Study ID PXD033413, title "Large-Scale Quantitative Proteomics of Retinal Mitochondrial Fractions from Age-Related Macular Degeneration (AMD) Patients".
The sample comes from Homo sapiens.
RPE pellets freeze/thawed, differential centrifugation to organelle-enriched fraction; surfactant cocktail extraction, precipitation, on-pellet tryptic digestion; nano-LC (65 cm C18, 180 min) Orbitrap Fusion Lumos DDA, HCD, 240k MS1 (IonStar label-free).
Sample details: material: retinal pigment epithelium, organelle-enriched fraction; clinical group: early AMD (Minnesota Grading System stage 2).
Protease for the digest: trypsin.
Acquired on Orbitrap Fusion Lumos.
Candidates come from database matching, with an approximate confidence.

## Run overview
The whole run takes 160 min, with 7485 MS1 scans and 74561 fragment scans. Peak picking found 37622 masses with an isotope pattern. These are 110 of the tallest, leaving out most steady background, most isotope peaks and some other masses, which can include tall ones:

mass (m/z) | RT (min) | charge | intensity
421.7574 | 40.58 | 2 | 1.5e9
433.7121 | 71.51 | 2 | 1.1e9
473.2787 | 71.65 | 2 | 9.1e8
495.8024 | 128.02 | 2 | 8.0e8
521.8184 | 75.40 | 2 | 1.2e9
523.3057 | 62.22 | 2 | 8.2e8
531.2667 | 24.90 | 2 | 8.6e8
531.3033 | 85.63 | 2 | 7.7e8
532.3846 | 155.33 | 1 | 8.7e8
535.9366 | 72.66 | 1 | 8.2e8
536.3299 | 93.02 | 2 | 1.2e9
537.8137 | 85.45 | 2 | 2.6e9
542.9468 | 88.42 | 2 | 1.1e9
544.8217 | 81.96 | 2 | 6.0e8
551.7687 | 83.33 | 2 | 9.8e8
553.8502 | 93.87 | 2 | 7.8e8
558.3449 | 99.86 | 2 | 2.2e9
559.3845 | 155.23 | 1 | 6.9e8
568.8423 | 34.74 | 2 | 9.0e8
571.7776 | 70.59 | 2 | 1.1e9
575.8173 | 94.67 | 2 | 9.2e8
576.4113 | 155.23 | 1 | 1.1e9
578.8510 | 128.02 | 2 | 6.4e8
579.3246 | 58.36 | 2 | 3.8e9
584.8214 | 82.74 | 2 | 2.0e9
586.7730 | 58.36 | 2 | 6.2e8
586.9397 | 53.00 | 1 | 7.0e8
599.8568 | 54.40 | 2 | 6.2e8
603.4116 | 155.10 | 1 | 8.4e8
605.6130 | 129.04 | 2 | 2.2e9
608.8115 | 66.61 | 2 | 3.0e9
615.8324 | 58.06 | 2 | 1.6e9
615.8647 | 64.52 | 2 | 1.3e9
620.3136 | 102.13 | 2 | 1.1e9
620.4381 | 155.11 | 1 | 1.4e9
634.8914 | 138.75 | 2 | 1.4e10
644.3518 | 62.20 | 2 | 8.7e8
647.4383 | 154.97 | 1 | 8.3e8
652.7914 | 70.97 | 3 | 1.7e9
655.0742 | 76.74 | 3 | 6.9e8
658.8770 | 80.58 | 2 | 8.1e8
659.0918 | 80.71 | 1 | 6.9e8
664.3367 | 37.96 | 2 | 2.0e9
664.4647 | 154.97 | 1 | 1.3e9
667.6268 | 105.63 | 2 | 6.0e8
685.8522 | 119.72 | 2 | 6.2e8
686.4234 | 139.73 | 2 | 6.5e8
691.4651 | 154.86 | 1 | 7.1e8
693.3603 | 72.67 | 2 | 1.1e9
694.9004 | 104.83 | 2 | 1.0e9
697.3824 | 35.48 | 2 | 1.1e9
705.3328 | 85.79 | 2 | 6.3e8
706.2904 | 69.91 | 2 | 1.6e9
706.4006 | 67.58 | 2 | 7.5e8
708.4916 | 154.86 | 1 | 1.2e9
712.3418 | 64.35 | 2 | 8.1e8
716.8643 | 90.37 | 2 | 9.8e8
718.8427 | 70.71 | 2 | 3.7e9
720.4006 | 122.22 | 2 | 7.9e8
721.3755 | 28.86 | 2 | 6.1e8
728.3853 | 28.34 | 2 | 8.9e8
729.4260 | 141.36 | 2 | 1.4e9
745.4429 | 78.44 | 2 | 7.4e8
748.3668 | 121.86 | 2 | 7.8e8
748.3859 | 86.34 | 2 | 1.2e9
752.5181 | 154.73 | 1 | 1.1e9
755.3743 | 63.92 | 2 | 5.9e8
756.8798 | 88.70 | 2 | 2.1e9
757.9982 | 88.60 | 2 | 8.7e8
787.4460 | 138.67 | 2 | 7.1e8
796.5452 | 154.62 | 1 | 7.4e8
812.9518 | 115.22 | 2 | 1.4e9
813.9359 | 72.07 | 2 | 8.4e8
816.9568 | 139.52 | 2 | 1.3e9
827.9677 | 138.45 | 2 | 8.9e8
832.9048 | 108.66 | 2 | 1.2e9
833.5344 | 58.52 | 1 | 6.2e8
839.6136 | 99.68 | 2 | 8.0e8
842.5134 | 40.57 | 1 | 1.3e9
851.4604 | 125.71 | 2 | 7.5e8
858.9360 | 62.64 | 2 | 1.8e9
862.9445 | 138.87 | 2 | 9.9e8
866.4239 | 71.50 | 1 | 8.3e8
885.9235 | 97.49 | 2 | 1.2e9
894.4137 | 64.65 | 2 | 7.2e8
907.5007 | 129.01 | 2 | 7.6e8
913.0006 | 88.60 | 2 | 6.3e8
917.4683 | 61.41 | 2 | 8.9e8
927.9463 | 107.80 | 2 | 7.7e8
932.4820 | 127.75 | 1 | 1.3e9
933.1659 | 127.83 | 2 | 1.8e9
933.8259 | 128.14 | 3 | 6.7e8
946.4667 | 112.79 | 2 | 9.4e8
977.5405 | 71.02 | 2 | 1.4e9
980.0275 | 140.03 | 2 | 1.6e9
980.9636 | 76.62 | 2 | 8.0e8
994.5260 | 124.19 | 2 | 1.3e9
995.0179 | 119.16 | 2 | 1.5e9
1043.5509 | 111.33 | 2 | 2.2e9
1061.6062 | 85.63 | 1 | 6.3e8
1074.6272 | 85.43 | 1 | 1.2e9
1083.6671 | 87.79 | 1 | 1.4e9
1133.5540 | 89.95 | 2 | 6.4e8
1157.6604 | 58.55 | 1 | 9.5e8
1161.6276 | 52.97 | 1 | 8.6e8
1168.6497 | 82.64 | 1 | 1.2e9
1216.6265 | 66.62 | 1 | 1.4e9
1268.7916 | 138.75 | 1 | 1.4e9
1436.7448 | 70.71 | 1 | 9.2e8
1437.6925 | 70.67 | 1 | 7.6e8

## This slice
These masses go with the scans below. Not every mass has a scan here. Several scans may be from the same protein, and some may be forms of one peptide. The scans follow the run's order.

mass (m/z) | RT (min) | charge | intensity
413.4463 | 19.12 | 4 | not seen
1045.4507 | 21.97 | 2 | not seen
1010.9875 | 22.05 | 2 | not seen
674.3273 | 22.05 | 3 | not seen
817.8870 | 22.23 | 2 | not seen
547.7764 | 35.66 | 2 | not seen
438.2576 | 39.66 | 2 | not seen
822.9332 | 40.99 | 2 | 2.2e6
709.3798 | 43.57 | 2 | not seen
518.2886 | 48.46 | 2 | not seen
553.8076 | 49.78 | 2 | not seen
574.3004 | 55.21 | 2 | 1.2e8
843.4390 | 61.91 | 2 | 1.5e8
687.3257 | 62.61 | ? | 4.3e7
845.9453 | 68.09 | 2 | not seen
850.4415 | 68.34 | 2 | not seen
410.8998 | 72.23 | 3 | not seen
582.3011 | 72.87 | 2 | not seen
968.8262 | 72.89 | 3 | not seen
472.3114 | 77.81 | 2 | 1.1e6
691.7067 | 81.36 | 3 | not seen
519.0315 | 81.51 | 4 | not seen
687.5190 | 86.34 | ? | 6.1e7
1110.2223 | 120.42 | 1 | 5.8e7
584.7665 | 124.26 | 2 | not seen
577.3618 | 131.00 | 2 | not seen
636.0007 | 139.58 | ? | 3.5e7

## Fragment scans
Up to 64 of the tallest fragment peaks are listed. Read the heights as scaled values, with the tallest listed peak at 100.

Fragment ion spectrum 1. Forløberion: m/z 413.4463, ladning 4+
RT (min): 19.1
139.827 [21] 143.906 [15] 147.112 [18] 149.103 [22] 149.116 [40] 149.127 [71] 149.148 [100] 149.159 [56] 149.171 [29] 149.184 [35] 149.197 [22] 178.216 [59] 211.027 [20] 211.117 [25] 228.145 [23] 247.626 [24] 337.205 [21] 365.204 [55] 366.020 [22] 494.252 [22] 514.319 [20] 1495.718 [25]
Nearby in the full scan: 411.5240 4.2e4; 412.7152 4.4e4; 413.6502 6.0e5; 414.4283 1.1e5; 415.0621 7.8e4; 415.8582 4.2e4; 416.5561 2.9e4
Annotation: 147.112 y(1) +K, 228.145 b(2) +AR, 365.204 b(3) +H, 247.626 b(4)++ +E, 211.117 b(2)-NH3, 337.205 a(3)
Best match: ARHEPVNHSDM[Oxidation]VDK (strong)
Protein: Unconventional myosin-VIIa (MYO7A, Q13402)

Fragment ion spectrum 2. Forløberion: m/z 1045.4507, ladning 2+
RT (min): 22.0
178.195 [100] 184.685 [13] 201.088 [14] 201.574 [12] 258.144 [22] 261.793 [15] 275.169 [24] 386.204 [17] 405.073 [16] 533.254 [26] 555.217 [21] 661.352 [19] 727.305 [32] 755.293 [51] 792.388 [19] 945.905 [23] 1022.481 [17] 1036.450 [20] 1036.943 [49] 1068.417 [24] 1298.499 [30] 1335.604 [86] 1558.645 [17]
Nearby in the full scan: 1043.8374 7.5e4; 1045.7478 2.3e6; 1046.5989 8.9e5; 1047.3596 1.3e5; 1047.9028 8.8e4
Annotation: 275.169 y(2) +QK, 533.254 y(4) +EE, 661.352 y(5) +K, 792.388 y(6) +M, 1022.481 y(8) +TE, 1335.604 y(11) +PTD, 201.088 b(2) +AE, 755.293 b(8), 1068.417 b(11) +PTD, 1298.499 b(13) +TE, 258.144 y(2)-NH3, 386.204 y(3)-H2O, 1036.450 p-H2O++, 1036.943 p-NH3++
Best match: AEASSGDHPTDTEMKEEQK (strong)
Protein: Peptidyl-prolyl cis-trans isomerase FKBP4 (FKBP4, Q02790)

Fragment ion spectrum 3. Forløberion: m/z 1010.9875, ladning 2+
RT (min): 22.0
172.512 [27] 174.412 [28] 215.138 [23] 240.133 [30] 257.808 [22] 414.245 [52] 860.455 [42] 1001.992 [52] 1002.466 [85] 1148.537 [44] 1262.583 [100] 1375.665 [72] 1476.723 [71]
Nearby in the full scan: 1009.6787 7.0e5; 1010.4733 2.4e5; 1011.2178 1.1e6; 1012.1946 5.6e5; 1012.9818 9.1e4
Annotation: 414.245 y(4), 860.455 y(9), 1148.537 y(11) +C[Carbamidomethyl]Q, 1262.583 y(12) +N, 1375.665 y(13) +L, 1476.723 y(14) +T, 240.133 b(2)-H2O, 1001.992 p-H2O++, 1002.466 p-NH3++, 215.138 int. TL
Best match: EKDTATLNC[Carbamidomethyl]QSSGSKPAAR (strong)
Protein: Cell adhesion molecule 3 (CADM3, Q8N126)

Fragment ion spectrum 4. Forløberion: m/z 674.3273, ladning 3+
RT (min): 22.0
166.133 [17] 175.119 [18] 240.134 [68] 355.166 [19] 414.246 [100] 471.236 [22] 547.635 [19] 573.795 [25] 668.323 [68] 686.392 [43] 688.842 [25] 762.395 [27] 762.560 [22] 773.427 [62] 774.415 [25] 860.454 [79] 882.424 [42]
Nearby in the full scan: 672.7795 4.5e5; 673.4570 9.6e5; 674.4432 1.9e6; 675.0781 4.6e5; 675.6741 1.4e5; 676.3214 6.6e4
Annotation: 175.119 y(1) +R, 414.246 y(4) +PAA, 686.392 y(7) +GSK, 773.427 y(8) +S, 860.454 y(9) +S, 882.424 y(17)++, 240.134 b(2)-H2O, 355.166 b(3)-H2O, 668.323 p-H2O+++
Best match: EKDTATLNC[Carbamidomethyl]QSSGSKPAAR (strong)
Protein: Cell adhesion molecule 3 (CADM3, Q8N126)

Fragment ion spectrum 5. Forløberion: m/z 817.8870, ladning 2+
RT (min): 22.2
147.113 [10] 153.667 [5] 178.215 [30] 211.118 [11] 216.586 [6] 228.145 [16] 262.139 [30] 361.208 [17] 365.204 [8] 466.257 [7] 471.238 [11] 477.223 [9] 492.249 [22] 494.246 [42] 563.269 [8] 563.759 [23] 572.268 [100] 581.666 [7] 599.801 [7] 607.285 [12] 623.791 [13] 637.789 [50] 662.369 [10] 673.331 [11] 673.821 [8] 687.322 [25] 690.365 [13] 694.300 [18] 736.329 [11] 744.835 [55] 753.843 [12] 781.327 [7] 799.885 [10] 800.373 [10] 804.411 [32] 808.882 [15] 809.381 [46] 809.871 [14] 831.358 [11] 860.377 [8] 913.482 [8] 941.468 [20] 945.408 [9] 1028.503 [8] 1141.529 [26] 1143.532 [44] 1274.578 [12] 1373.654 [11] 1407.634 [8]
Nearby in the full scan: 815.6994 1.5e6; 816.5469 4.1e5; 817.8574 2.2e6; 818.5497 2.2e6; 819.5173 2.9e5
Against scan 1, this peptide measures about 16.00 Da lighter. Recurring here: that scan's b(2), b(3) and y(1).
Annotation: 147.113 y(1) +K, 262.139 y(2) +D, 361.208 y(3) +V, 492.249 y(4) +M, 694.300 y(6) +SD, 831.358 y(7) +H, 945.408 y(8) +N, 1141.529 y(10) +PV, 1407.634 y(12) +HE, 228.145 b(2) +AR, 365.204 b(3) +H, 494.246 b(4) +E, 690.365 b(6) +PV, 804.411 b(7) +N, 941.468 b(8) +H, 471.238 b(8)++, 1028.503 b(9) +S, 1143.532 b(10) +D, 572.268 b(10)++, 1274.578 b(11) +M, 637.789 b(11)++, 687.322 b(12)++ +V, 744.835 b(13)++ +D, 211.118 b(2)-NH3, 477.223 b(4)-NH3, 563.759 b(10)-NH3++, 736.329 b(13)-NH3++, 662.369 a(6), 808.882 p-H2O++, 809.381 p-NH3++
Best match: ARHEPVNHSDMVDK (very strong)
Protein: Unconventional myosin-VIIa (MYO7A, Q13402)

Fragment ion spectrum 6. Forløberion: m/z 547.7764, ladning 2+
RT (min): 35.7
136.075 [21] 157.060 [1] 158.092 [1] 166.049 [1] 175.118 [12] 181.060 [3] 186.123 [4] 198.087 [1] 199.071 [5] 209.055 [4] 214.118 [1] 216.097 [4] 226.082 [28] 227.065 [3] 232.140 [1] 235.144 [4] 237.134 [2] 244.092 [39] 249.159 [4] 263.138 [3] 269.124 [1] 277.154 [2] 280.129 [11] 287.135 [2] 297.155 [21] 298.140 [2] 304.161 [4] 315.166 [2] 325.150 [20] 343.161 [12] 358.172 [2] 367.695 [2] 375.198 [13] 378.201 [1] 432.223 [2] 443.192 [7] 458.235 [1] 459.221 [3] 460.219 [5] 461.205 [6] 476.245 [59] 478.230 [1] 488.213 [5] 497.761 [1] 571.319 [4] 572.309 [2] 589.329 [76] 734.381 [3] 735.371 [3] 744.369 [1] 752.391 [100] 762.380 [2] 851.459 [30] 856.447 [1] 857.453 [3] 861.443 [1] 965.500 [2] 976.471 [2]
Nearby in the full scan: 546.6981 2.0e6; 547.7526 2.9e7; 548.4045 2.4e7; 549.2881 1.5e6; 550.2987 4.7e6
Annotation: 175.118 y(1) +R, 304.161 y(2) +E, 375.198 y(3) +A, 476.245 y(4) +T, 589.329 y(5) +L, 752.391 y(6) +Y, 851.459 y(7) +V, 965.500 y(8) +N, 244.092 b(2) +EN, 343.161 b(3) +V, 158.092 y(1)-NH3, 287.135 y(2)-NH3, 358.172 y(3)-NH3, 458.235 y(4)-H2O, 459.221 y(4)-NH3, 571.319 y(5)-H2O, 734.381 y(6)-H2O, 735.371 y(6)-NH3, 367.695 y(6)-H2O++, 226.082 b(2)-H2O, 227.065 b(2)-NH3, 325.150 b(3)-H2O, 488.213 b(4)-H2O, 216.097 a(2), 315.166 a(3), 186.123 int. NV-CO, 214.118 int. NV, 235.144 int. VY-CO, 249.159 int. YL-CO, 263.138 int. VY, 277.154 int. YL, 378.201 int. YLT, 136.075 Imm-Y
Best match: ENVYLTAER (very strong)
Protein: Retinol dehydrogenase 10 (RDH10, Q8IZV5)

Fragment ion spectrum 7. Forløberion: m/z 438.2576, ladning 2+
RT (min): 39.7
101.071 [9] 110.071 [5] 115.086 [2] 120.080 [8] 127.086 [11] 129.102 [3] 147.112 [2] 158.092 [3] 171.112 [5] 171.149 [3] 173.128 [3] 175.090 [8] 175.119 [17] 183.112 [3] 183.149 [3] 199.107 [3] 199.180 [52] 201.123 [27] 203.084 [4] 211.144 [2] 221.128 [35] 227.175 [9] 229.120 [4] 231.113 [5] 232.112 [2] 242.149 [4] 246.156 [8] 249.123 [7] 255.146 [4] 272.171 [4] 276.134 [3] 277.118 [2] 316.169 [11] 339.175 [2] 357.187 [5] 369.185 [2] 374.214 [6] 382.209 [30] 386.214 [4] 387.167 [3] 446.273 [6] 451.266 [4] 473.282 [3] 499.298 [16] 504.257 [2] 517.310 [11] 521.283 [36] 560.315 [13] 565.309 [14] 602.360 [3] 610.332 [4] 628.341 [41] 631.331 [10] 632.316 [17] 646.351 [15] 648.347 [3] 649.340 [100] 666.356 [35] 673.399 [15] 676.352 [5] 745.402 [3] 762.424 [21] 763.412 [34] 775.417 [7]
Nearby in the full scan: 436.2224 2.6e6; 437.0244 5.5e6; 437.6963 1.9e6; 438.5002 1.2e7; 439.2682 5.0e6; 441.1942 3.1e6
Annotation: 175.119 y(1) +R, 246.156 y(2) +A, 374.214 y(3) +Q, 521.283 y(4) +F, 649.340 y(5) +Q, 762.424 y(6) +I, 227.175 b(2) +II, 158.092 y(1)-NH3, 357.187 y(3)-NH3, 504.257 y(4)-NH3, 632.316 y(5)-NH3, 745.402 y(6)-NH3, 199.180 a(2), 101.071 Imm-Q, 120.080 Imm-F
Best match: IIQFQAR (very strong)
Protein: Unconventional myosin-VIIa (MYO7A, Q13402)
Likely also present: AMLSANIR, charge 2, m/z 438.24; its peaks: 203.084 b(2), 316.169 b(3), 473.282 y(4), 560.315 y(5), 673.399 y(6)

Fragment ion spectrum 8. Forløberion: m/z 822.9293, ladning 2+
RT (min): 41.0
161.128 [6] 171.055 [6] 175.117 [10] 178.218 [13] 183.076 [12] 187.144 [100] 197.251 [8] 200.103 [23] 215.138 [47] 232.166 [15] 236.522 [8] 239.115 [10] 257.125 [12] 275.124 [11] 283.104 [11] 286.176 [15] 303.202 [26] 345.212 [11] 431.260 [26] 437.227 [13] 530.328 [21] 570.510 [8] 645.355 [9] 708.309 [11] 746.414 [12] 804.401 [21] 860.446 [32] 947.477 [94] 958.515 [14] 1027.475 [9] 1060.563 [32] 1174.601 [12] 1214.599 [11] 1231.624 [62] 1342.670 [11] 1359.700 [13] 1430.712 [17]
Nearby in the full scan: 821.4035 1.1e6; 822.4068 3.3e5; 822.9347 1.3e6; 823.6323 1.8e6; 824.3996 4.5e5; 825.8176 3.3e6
Annotation: -
Best match: none found

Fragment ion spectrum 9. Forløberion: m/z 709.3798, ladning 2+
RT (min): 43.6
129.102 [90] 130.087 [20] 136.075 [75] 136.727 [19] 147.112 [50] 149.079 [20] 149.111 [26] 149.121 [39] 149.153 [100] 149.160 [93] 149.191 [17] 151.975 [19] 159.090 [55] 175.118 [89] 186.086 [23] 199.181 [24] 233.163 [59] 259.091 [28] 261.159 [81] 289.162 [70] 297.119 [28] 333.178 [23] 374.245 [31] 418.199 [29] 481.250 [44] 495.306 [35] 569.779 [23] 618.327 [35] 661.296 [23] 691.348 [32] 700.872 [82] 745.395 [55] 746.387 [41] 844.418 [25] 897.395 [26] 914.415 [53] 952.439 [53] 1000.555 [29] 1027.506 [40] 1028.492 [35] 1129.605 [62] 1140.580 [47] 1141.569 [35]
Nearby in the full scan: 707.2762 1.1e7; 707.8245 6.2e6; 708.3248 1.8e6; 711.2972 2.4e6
Annotation: 175.118 y(1) +R, 289.162 y(2) +N, 418.199 y(3) +E, 661.296 y(5) +NE, 261.159 b(2) +FL, 374.245 b(3) +L, 1000.555 b(8), 1129.605 b(9) +E, 914.415 y(7)-NH3, 1027.506 y(8)-NH3, 1140.580 y(9)-NH3, 233.163 a(2), 700.872 p-NH3++
Best match: FLLINRNEENR (very strong)
Protein: Solute carrier family 2, facilitated glucose transporter member 1 (SLC2A1, P11166)

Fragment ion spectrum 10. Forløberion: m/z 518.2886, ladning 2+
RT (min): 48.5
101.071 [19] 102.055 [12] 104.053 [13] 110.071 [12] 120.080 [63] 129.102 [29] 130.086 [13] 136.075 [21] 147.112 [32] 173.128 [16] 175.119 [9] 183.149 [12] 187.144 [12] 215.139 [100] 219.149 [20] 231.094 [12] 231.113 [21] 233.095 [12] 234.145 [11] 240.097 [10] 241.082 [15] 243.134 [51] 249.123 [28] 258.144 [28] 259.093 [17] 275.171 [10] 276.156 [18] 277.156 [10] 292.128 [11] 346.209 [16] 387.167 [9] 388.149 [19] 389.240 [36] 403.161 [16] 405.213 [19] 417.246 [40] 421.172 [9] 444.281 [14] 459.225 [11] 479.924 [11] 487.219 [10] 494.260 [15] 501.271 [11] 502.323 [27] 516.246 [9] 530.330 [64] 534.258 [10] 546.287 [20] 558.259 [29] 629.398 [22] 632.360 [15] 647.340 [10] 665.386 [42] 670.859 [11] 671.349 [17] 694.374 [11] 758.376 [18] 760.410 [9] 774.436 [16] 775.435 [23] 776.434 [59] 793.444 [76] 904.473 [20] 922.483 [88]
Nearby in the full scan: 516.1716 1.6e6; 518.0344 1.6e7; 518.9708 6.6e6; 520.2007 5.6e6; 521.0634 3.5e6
Annotation: 147.112 y(1) +K, 276.156 y(2) +E, 389.240 y(3) +L, 502.323 y(4) +L, 665.386 y(5) +Y, 793.444 y(6) +Q, 922.483 y(7) +E, 243.134 b(2) +IE, 534.258 b(4) +QY, 647.340 b(5) +L, 129.102 y(1)-H2O, 130.086 y(1)-NH3, 258.144 y(2)-H2O, 775.435 y(6)-H2O, 904.473 y(7)-H2O, 516.246 b(4)-H2O, 215.139 a(2), 277.156 int. YL, 292.128 int. QY, 403.161 int. EQY-H2O, 405.213 int. QYL, 421.172 int. EQY, 101.071 Imm-Q, 102.055 Imm-E, 136.075 Imm-Y
Best match: IEQYLLEK (very strong)
Protein: Unconventional myosin-VIIa (MYO7A, Q13402)
Likely also present: EEFVLAAQK, charge 2, m/z 517.78; its peaks: 259.093 b(2), 275.171 y(2), 346.209 y(3), 417.246 y(4), 530.330 y(5), 629.398 y(6)

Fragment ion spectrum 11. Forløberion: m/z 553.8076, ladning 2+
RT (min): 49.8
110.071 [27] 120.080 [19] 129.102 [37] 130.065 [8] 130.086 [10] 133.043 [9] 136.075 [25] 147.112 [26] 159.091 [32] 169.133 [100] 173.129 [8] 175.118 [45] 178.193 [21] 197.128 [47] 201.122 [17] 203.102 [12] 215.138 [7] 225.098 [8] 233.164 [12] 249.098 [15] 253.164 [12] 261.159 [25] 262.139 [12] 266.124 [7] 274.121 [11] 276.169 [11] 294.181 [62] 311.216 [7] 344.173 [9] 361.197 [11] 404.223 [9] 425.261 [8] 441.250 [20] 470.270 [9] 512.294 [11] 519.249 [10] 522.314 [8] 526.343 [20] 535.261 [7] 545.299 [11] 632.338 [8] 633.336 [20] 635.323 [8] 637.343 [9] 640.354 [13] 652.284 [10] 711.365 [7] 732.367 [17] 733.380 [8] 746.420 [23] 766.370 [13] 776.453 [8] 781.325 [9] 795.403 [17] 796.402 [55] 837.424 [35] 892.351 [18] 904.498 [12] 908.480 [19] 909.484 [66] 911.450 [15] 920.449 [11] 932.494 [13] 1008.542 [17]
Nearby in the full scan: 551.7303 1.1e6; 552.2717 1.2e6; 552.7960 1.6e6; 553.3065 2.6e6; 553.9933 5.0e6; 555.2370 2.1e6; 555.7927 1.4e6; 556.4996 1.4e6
Annotation: 175.118 y(1) +R, 361.197 y(2) +W, 637.343 y(4) +YL, 837.424 y(6) +AE, 470.270 b(4), 633.336 b(5) +Y, 746.420 b(6) +L, 932.494 b(7) +W, 344.173 y(2)-NH3, 253.164 b(2)-NH3, 904.498 a(7), 545.299 p-NH3++, 136.075 Imm-Y, 159.091 Imm-W
Best match: LRAEYLWR (very strong)
Protein: Unconventional myosin-VIIa (MYO7A, Q13402)

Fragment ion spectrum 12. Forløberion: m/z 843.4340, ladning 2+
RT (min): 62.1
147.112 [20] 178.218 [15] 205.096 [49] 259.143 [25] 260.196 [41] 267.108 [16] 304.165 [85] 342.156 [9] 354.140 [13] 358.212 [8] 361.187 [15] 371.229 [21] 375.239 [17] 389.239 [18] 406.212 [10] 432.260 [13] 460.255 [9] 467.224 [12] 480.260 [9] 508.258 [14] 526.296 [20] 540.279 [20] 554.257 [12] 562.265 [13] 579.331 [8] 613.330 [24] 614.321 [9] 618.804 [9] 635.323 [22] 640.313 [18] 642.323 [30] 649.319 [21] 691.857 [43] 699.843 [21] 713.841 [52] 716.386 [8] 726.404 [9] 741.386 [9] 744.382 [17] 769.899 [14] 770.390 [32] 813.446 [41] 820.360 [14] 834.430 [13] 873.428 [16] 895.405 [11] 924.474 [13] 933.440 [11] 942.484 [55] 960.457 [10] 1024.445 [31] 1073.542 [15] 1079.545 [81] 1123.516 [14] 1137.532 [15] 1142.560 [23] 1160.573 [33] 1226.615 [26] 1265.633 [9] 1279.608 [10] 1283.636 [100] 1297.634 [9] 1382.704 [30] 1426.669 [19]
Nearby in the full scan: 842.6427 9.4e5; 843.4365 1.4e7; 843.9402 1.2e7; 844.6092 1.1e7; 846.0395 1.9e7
Annotation: 147.112 y(1) +K, 260.196 y(2) +L, 389.239 y(3) +E, 526.296 y(4) +H, 613.330 y(5) +S, 813.446 y(7) +SL, 942.484 y(8) +E, 1079.545 y(9) +H, 540.279 y(9)++, 1226.615 y(10) +F, 1283.636 y(11) +G, 642.323 y(11)++, 1382.704 y(12) +V, 691.857 y(12)++, 741.386 y(13)++ +V, 769.899 y(14)++ +G, 205.096 b(2) +FG, 304.165 b(3) +V, 460.255 b(5) +VG, 744.382 b(7) +FH, 873.428 b(8) +E, 960.457 b(9) +S, 1073.542 b(10) +L, 1160.573 b(11) +S, 1297.634 b(12) +H, 649.319 b(12)++, 1426.669 b(13) +E, 713.841 b(13)++, 770.390 b(14)++ +L, 371.229 y(3)-H2O, 924.474 y(8)-H2O, 1265.633 y(11)-H2O, 1142.560 b(11)-H2O, 1279.608 b(12)-H2O, 640.313 b(12)-H2O++, 432.260 a(5), 716.386 a(7), 834.430 p-H2O++, 267.108 int. HE, 342.156 int. GFH, 354.140 int. HES, 467.224 int. HESL
Best match: FGVVGFHESLSHELK (very strong)
Protein: Retinol dehydrogenase 10 (RDH10, Q8IZV5)

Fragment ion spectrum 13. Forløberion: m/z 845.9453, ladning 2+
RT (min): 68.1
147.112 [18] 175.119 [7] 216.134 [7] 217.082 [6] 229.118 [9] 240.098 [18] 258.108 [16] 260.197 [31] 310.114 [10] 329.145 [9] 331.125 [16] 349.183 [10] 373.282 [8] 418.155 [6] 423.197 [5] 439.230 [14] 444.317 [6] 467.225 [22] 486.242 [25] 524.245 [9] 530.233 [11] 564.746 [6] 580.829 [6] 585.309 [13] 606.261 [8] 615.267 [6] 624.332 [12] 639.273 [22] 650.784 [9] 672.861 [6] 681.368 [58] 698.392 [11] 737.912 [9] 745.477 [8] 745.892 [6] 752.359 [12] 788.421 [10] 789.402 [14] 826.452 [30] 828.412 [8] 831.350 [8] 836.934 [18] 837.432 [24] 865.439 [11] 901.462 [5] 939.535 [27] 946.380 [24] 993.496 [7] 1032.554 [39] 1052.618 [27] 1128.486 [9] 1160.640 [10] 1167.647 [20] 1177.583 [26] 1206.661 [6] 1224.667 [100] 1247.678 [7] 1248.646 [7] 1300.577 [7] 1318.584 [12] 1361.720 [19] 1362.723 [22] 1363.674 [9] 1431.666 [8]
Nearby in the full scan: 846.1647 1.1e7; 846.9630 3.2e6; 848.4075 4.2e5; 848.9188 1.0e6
Annotation: 175.119 y(1) +R, 349.183 y(3) +SS, 486.242 y(4) +H, 585.309 y(5) +V, 698.392 y(6) +L, 826.452 y(7) +Q, 939.535 y(8) +I, 1052.618 y(9) +I, 1167.647 y(10) +D, 1224.667 y(11) +G, 1361.720 y(12) +H, 681.368 y(12)++, 737.912 y(13)++ +L, 217.082 b(2) +DT, 467.225 b(4) +LH, 524.245 b(5) +G, 639.273 b(6) +D, 752.359 b(7) +I, 865.439 b(8) +I, 993.496 b(9) +Q, 1206.661 y(11)-H2O, 672.861 y(12)-NH3++, 439.230 a(4), 836.934 p-H2O++, 837.432 p-NH3++, 229.118 int. DI, 310.114 int. HGD, 423.197 int. LHGD, 1362.723 y(12) 13C
Best match: DTLHGDIIQLVHSSR (very strong)
Protein: Unconventional myosin-VIIa (MYO7A, Q13402)

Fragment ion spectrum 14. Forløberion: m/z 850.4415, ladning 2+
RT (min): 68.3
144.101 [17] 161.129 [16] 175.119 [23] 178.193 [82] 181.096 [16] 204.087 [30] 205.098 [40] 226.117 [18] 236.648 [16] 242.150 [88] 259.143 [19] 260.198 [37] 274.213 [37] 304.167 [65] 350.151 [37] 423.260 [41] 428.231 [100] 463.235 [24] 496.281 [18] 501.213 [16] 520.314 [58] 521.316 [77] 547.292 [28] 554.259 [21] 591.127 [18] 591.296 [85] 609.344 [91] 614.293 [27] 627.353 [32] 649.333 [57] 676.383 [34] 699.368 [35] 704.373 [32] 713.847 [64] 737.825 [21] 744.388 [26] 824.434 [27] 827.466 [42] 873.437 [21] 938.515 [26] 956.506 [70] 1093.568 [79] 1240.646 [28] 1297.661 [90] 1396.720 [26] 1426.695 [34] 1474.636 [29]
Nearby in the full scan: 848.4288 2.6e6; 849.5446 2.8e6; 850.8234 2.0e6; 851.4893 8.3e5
Annotation: -
Best match: none found

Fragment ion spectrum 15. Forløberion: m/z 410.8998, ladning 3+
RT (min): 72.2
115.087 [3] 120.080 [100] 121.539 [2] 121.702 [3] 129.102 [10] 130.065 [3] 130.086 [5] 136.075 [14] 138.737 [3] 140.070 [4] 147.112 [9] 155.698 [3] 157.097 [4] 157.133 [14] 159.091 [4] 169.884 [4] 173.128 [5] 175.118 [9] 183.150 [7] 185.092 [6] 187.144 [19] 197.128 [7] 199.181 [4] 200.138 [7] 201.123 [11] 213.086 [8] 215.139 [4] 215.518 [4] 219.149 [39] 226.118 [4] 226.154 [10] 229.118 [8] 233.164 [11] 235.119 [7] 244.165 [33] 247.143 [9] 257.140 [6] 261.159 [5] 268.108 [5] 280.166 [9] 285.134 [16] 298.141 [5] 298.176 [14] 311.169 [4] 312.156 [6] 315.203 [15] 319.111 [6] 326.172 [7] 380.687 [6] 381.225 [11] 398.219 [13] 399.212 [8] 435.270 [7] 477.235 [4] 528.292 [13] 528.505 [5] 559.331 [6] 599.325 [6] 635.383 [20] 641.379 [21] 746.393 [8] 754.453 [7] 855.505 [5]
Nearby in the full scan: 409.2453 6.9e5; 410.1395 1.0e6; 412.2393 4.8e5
Annotation: 147.112 y(1) +K, 244.165 y(2) +P, 381.225 y(3) +H, 528.292 y(4) +F, 641.379 y(5) +I, 754.453 y(6) +L, 855.505 y(7) +T, 247.143 b(2) +FV, 477.235 b(4) +ET, 129.102 y(1)-H2O, 130.086 y(1)-NH3, 226.154 y(2)-H2O, 219.149 a(2), 187.144 int. TL-CO, 197.128 int. TL-H2O, 201.123 int. VE-CO, 215.139 int. TL, 229.118 int. VE, 233.164 int. IF-CO, 235.119 int. HP, 257.140 int. FH-CO, 261.159 int. IF, 285.134 int. FH, 398.219 int. IFH, 120.080 Imm-F
Best match: FVETLIFHPK (very strong)
Protein: VPS10 domain-containing receptor SorCS2 (SORCS2, Q96PQ0)

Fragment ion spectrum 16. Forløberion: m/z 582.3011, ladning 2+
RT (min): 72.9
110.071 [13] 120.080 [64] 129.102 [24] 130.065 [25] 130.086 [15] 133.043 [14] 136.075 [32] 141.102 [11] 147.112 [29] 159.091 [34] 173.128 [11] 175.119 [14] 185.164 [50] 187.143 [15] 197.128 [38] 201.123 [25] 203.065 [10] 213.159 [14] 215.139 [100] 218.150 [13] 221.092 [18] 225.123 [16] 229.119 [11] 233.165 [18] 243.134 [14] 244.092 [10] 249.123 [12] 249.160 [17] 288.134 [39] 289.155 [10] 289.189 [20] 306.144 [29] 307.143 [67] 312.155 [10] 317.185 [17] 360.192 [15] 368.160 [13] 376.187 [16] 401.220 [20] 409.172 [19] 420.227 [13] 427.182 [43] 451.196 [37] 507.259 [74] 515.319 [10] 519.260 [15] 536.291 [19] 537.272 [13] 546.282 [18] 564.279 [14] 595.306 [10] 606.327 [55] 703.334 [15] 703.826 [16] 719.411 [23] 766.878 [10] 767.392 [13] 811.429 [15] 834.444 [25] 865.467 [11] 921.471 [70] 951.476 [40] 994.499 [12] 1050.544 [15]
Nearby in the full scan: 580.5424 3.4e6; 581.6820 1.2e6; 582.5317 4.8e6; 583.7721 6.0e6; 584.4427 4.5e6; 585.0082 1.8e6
Annotation: 147.112 y(1) +K, 307.143 y(2) +C[Carbamidomethyl], 420.227 y(3) +I, 507.259 y(4) +S, 606.327 y(5) +V, 719.411 y(6) +L, 834.444 y(7) +D, 921.471 y(8) +S, 243.134 b(2) +EL, 129.102 y(1)-H2O, 130.086 y(1)-NH3, 225.123 b(2)-H2O, 312.155 b(3)-H2O, 427.182 b(4)-H2O, 215.139 a(2), 133.043 Imm-C(cam)
Best match: ELSDLVSIC[Carbamidomethyl]K (very strong)
Protein: Inactive phospholipase C-like protein 1 (PLCL1, Q15111)

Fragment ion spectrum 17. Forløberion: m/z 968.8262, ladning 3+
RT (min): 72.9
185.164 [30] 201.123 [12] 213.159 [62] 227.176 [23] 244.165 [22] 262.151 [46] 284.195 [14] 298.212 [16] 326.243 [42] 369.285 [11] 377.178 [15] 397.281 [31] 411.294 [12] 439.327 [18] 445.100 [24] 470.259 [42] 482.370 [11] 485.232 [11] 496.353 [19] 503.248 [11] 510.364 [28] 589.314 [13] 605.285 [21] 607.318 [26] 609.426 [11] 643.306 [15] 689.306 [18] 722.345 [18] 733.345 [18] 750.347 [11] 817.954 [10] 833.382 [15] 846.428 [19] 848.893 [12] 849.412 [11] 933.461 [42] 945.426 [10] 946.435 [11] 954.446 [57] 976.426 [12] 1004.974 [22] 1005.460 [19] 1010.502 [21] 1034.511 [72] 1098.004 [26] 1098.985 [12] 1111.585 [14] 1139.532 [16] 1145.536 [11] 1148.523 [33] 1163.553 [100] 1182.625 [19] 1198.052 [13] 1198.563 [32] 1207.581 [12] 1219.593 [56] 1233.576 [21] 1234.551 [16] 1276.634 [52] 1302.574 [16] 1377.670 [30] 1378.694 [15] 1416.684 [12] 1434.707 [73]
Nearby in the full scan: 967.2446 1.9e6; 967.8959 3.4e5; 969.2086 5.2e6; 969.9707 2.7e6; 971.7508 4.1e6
Annotation: 244.165 y(2) +PK, 470.259 y(4) +PE, 607.318 y(5) +H, 722.345 y(6) +D, 1219.593 y(11), 848.893 y(15)++, 954.446 y(18)++ +PGG, 1004.974 y(19)++ +T, 1098.004 y(21)++ +GE, 1148.523 y(22)++ +T, 1198.052 y(23)++ +V, 1233.576 y(24)++ +A, 213.159 b(2) +VI, 326.243 b(3) +L, 439.327 b(4) +L, 510.364 b(5) +A, 609.426 b(6) +V, 589.314 y(5)-H2O, 185.164 a(2), 482.370 a(5), 284.195 int. LAV, 298.212 int. LLA, 397.281 int. LLAV, 411.294 int. ILLA, 1198.563 y(23)++ 13C
Best match: VILLAVTGETPGGPNEHPATLDDHPEPK (very strong)
Protein: FYVE, RhoGEF and PH domain-containing protein 4 (FGD4, Q96M96)
Likely also present: LSSSQGTIETSLQDIDSR, charge 2, m/z 968.97; its peaks: 201.123 b(2), 262.151 y(2), 377.178 y(3), 503.248 b(5), 605.285 y(5), 733.345 y(6), 846.428 y(7), 933.461 y(8), 1034.511 y(9), 1163.553 y(10), 1276.634 y(11), 1434.707 y(13)

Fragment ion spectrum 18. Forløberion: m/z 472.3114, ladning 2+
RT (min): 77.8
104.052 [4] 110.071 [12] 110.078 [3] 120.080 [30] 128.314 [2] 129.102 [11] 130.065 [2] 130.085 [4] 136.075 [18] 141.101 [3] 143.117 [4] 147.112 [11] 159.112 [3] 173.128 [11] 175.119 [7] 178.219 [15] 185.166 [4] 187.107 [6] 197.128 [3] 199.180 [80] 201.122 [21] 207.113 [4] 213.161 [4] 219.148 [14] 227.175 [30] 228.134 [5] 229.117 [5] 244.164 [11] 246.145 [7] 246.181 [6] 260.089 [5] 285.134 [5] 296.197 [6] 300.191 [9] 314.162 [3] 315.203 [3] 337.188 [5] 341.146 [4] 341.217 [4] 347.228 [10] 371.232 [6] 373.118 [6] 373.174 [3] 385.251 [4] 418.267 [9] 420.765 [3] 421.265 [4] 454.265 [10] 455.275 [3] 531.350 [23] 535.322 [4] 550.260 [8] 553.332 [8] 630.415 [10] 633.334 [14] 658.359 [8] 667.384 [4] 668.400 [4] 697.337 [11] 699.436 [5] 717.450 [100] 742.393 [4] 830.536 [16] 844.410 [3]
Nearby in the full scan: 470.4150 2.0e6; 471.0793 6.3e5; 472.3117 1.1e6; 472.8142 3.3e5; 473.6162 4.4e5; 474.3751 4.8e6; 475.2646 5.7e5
Annotation: 147.112 y(1) +K, 246.181 y(2) +V, 347.228 y(3) +T, 418.267 y(4) +A, 531.350 y(5) +L, 630.415 y(6) +V, 717.450 y(7) +S, 830.536 y(8) +L, 227.175 b(2) +LL, 129.102 y(1)-H2O, 130.085 y(1)-NH3, 201.122 y(4)-NH3++, 699.436 y(7)-H2O, 296.197 b(3)-H2O, 199.180 a(2), 159.112 int. SV-CO, 185.166 int. VL-CO, 187.107 int. SV, 213.161 int. VL, 300.191 int. LSV
Best match: LLSVLATVK (very strong)
Protein: Glycosaminoglycan xylosylkinase (FAM20B, O75063)

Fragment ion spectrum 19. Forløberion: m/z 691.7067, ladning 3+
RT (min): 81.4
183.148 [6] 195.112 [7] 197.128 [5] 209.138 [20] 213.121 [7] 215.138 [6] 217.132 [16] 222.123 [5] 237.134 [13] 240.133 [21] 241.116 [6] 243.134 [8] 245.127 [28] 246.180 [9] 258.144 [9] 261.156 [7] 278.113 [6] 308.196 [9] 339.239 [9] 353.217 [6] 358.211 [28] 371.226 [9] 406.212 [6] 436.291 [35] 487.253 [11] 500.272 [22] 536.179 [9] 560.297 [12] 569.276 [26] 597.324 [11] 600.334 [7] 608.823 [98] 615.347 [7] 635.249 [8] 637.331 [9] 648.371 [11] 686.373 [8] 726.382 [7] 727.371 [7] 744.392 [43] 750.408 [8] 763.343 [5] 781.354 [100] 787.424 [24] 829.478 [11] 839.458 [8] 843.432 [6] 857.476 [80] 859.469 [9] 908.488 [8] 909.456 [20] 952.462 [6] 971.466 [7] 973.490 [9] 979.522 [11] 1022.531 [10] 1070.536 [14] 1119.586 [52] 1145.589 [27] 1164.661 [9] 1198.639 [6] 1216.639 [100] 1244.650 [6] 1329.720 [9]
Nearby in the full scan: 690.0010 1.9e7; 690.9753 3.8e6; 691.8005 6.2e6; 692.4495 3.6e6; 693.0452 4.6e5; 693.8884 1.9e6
Annotation: 246.180 y(2) +VK, 406.212 y(3) +C[Carbamidomethyl], 569.276 y(4) +Y, 781.354 y(6) +PD, 909.456 y(7) +K, 1022.531 y(8) +L, 1119.586 y(9) +P, 560.297 y(9)++, 1216.639 y(10) +P, 608.823 y(10)++, 1329.720 y(11) +L, 787.424 y(13)++ +PF, 908.488 y(15)++ +IE, 258.144 b(2) +KE, 371.226 b(3) +I, 500.272 b(4) +E, 597.324 b(5) +P, 744.392 b(6) +F, 857.476 b(7) +L, 1164.661 b(10) +PPL, 763.343 y(6)-H2O, 1198.639 y(10)-H2O, 843.432 y(14)-NH3++, 240.133 b(2)-H2O, 241.116 b(2)-NH3, 353.217 b(3)-H2O, 726.382 b(6)-H2O, 727.371 b(6)-NH3, 839.458 b(7)-H2O, 829.478 a(7), 195.112 int. PP, 215.138 int. EI-CO, 217.132 int. PF-CO, 243.134 int. EI, 245.127 int. PF, 308.196 int. LPP, 339.239 int. PLK, 358.211 int. PFL, 436.291 int. PPLK, 487.253 int. IEPF, 536.179 int. PDYC[Carbamidomethyl], 635.249 int. PDYC[Carbamidomethyl]V, 648.371 int. PPLKPD
Best match: KEIEPFLPPLKPDYC[Carbamidomethyl]VK (very strong)
Protein: Retinol dehydrogenase 10 (RDH10, Q8IZV5)

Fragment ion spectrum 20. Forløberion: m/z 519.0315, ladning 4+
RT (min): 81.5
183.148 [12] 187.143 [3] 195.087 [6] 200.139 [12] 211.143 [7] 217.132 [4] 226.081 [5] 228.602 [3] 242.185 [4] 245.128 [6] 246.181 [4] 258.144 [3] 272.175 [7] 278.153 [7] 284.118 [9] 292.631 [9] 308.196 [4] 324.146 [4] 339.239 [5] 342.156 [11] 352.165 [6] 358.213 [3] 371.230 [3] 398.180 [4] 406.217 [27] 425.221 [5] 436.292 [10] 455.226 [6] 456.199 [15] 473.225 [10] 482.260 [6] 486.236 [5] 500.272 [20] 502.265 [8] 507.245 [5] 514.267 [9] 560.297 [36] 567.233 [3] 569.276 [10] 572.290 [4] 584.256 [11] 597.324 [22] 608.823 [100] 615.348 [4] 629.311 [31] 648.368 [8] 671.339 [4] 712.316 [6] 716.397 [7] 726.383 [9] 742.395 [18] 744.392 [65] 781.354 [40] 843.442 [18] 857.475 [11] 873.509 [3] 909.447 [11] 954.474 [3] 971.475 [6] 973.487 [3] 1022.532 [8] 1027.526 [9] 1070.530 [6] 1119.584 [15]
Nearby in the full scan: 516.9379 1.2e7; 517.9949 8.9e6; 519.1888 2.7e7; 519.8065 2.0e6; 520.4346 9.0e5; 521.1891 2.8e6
Same neutral mass as scan 19, in a different charge state and at about the same time. Recurring here: that scan's y(2), y(4), y(6), y(7), y(8), y(9), y(9)++ and y(10)++.
Annotation: 246.181 y(2) +VK, 569.276 y(4) +YC[Carbamidomethyl], 781.354 y(6) +PD, 909.447 y(7) +K, 455.226 y(7)++, 1022.532 y(8) +L, 1119.584 y(9) +P, 560.297 y(9)++, 608.823 y(10)++ +P, 258.144 b(2) +KE, 371.230 b(3) +I, 500.272 b(4) +E, 597.324 b(5) +P, 744.392 b(6) +F, 857.475 b(7) +L, 482.260 b(4)-H2O, 726.383 b(6)-H2O, 716.397 a(6), 183.148 int. LP-CO, 211.143 int. LP, 217.132 int. PF-CO, 242.185 int. LK, 245.128 int. PF, 308.196 int. LPP, 339.239 int. PLK, 358.213 int. PFL, 436.292 int. PPLK, 648.368 int. PPLKPD
Best match: KEIEPFLPPLKPDYC[Carbamidomethyl]VK (very strong)
Protein: Retinol dehydrogenase 10 (RDH10, Q8IZV5)
Likely also present: HGFNQQTLGFFMK, charge 3, m/z 518.92; its peaks: 195.087 b(2), 278.153 y(2), 342.156 b(3), 425.221 y(3), 456.199 b(4), 572.290 y(4), 584.256 b(5), 629.311 y(5), 712.316 b(6), 742.395 y(6), 843.442 y(7)

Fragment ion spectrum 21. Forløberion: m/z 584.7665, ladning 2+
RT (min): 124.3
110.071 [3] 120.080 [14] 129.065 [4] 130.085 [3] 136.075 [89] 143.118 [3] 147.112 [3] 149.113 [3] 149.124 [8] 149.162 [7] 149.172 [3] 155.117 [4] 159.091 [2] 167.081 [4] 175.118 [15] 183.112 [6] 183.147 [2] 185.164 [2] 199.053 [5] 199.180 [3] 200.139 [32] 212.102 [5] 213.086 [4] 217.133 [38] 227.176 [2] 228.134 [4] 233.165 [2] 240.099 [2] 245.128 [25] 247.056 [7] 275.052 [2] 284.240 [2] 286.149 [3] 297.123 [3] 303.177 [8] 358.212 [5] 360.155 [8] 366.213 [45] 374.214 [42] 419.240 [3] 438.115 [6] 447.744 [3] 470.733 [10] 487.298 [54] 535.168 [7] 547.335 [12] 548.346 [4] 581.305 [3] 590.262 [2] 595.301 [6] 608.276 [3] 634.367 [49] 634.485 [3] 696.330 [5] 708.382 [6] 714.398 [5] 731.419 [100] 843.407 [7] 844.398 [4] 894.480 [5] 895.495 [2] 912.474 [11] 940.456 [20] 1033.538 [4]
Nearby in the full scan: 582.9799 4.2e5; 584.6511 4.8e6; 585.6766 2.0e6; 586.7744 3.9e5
Annotation: 175.118 y(1) +R, 303.177 y(2) +Q, 374.214 y(3) +A, 487.298 y(4) +I, 634.367 y(5) +F, 731.419 y(6) +P, 366.213 y(6)++, 894.480 y(7) +Y, 447.744 y(7)++, 275.052 b(2) +C[Pyro-carbamidomethyl]M, 438.115 b(3) +Y, 535.168 b(4) +P, 286.149 y(2)-NH3, 714.398 y(6)-NH3, 247.056 a(2), 217.133 int. PF-CO, 245.128 int. PF, 358.212 int. PFI, 120.080 Imm-F, 136.075 Imm-Y
Best match: C[Pyro-carbamidomethyl]MYPFIAQR (moderate)
Protein: Retinol dehydrogenase 10 (RDH10, Q8IZV5), if the peptide is right

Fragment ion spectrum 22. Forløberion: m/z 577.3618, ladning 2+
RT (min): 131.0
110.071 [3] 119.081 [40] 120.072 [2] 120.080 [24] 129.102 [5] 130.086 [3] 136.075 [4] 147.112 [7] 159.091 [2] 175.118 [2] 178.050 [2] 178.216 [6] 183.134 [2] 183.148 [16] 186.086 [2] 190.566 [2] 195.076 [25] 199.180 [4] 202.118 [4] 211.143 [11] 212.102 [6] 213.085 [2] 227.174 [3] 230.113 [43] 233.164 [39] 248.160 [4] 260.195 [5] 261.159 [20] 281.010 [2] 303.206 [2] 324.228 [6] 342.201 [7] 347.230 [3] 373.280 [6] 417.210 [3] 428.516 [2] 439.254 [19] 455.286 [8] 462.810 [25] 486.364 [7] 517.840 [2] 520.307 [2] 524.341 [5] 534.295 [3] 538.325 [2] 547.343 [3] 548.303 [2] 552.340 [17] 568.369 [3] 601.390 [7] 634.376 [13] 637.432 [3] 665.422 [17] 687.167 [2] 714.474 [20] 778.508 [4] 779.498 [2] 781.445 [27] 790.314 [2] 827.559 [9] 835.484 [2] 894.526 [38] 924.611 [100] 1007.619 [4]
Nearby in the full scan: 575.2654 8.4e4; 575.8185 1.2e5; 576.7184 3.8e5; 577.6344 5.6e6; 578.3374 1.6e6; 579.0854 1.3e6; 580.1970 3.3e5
Annotation: 147.112 y(1) +K, 260.195 y(2) +L, 373.280 y(3) +L, 486.364 y(4) +I, 601.390 y(5) +D, 714.474 y(6) +L, 827.559 y(7) +I, 924.611 y(8) +P, 462.810 y(8)++, 230.113 b(2) +TQ, 781.445 b(7), 894.526 b(8) +L, 1007.619 b(9) +L, 129.102 y(1)-H2O, 130.086 y(1)-NH3, 212.102 b(2)-H2O, 213.085 b(2)-NH3, 202.118 a(2), 183.148 int. PI-CO, 199.180 int. IL-CO, 211.143 int. PI, 227.174 int. IL, 324.228 int. PIL, 342.201 int. ILD, 439.254 int. PILD, 455.286 int. ILDI, 552.340 int. PILDI, 665.422 int. PILDIL
Best match: TQPILDILLK (very strong)
Protein: Calcium-binding protein 39 (CAB39, Q9Y376)

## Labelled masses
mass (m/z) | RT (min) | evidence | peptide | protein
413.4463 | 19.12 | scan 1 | ARHEPVNHSDM[Oxidation]VDK | MYO7A
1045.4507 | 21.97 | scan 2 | AEASSGDHPTDTEMKEEQK | FKBP4
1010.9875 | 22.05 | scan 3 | EKDTATLNC[Carbamidomethyl]QSSGSKPAAR | CADM3
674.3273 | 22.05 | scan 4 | EKDTATLNC[Carbamidomethyl]QSSGSKPAAR | CADM3
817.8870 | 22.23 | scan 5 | ARHEPVNHSDMVDK | MYO7A
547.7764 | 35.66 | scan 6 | ENVYLTAER | RDH10
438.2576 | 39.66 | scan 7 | IIQFQAR | MYO7A
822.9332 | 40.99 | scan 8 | not assigned | -
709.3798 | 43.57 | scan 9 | FLLINRNEENR | SLC2A1
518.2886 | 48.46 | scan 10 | IEQYLLEK | MYO7A
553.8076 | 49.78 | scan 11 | LRAEYLWR | MYO7A
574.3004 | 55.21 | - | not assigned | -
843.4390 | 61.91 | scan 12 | FGVVGFHESLSHELK | RDH10
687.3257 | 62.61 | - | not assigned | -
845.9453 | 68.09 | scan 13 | DTLHGDIIQLVHSSR | MYO7A
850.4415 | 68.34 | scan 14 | not assigned | -
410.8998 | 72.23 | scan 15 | FVETLIFHPK | SORCS2
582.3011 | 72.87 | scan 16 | ELSDLVSIC[Carbamidomethyl]K | PLCL1
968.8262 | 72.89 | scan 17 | VILLAVTGETPGGPNEHPATLDDHPEPK | FGD4
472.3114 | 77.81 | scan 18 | LLSVLATVK | FAM20B
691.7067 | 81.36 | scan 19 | KEIEPFLPPLKPDYC[Carbamidomethyl]VK | RDH10
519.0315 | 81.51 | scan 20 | KEIEPFLPPLKPDYC[Carbamidomethyl]VK | RDH10
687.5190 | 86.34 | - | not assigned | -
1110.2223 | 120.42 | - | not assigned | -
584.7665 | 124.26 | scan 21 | C[Pyro-carbamidomethyl]MYPFIAQR (uncertain) | RDH10, if the peptide is right
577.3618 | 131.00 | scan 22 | TQPILDILLK | CAB39
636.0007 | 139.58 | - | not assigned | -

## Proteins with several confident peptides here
- Scans 1, 5, 7, 10, 11 and 13: 5 peptides of Unconventional myosin-VIIa (MYO7A, Q13402). These scans cover residues 232-239, 571-585, 817-823, 859-866 and 932-945 of its 2215 residues.
- Scans 6, 12, 19 and 20: 3 peptides of Retinol dehydrogenase 10 (RDH10, Q8IZV5). These scans cover residues 123-131, 215-229 and 258-274 of its 341 residues. Scan 21 may belong here too.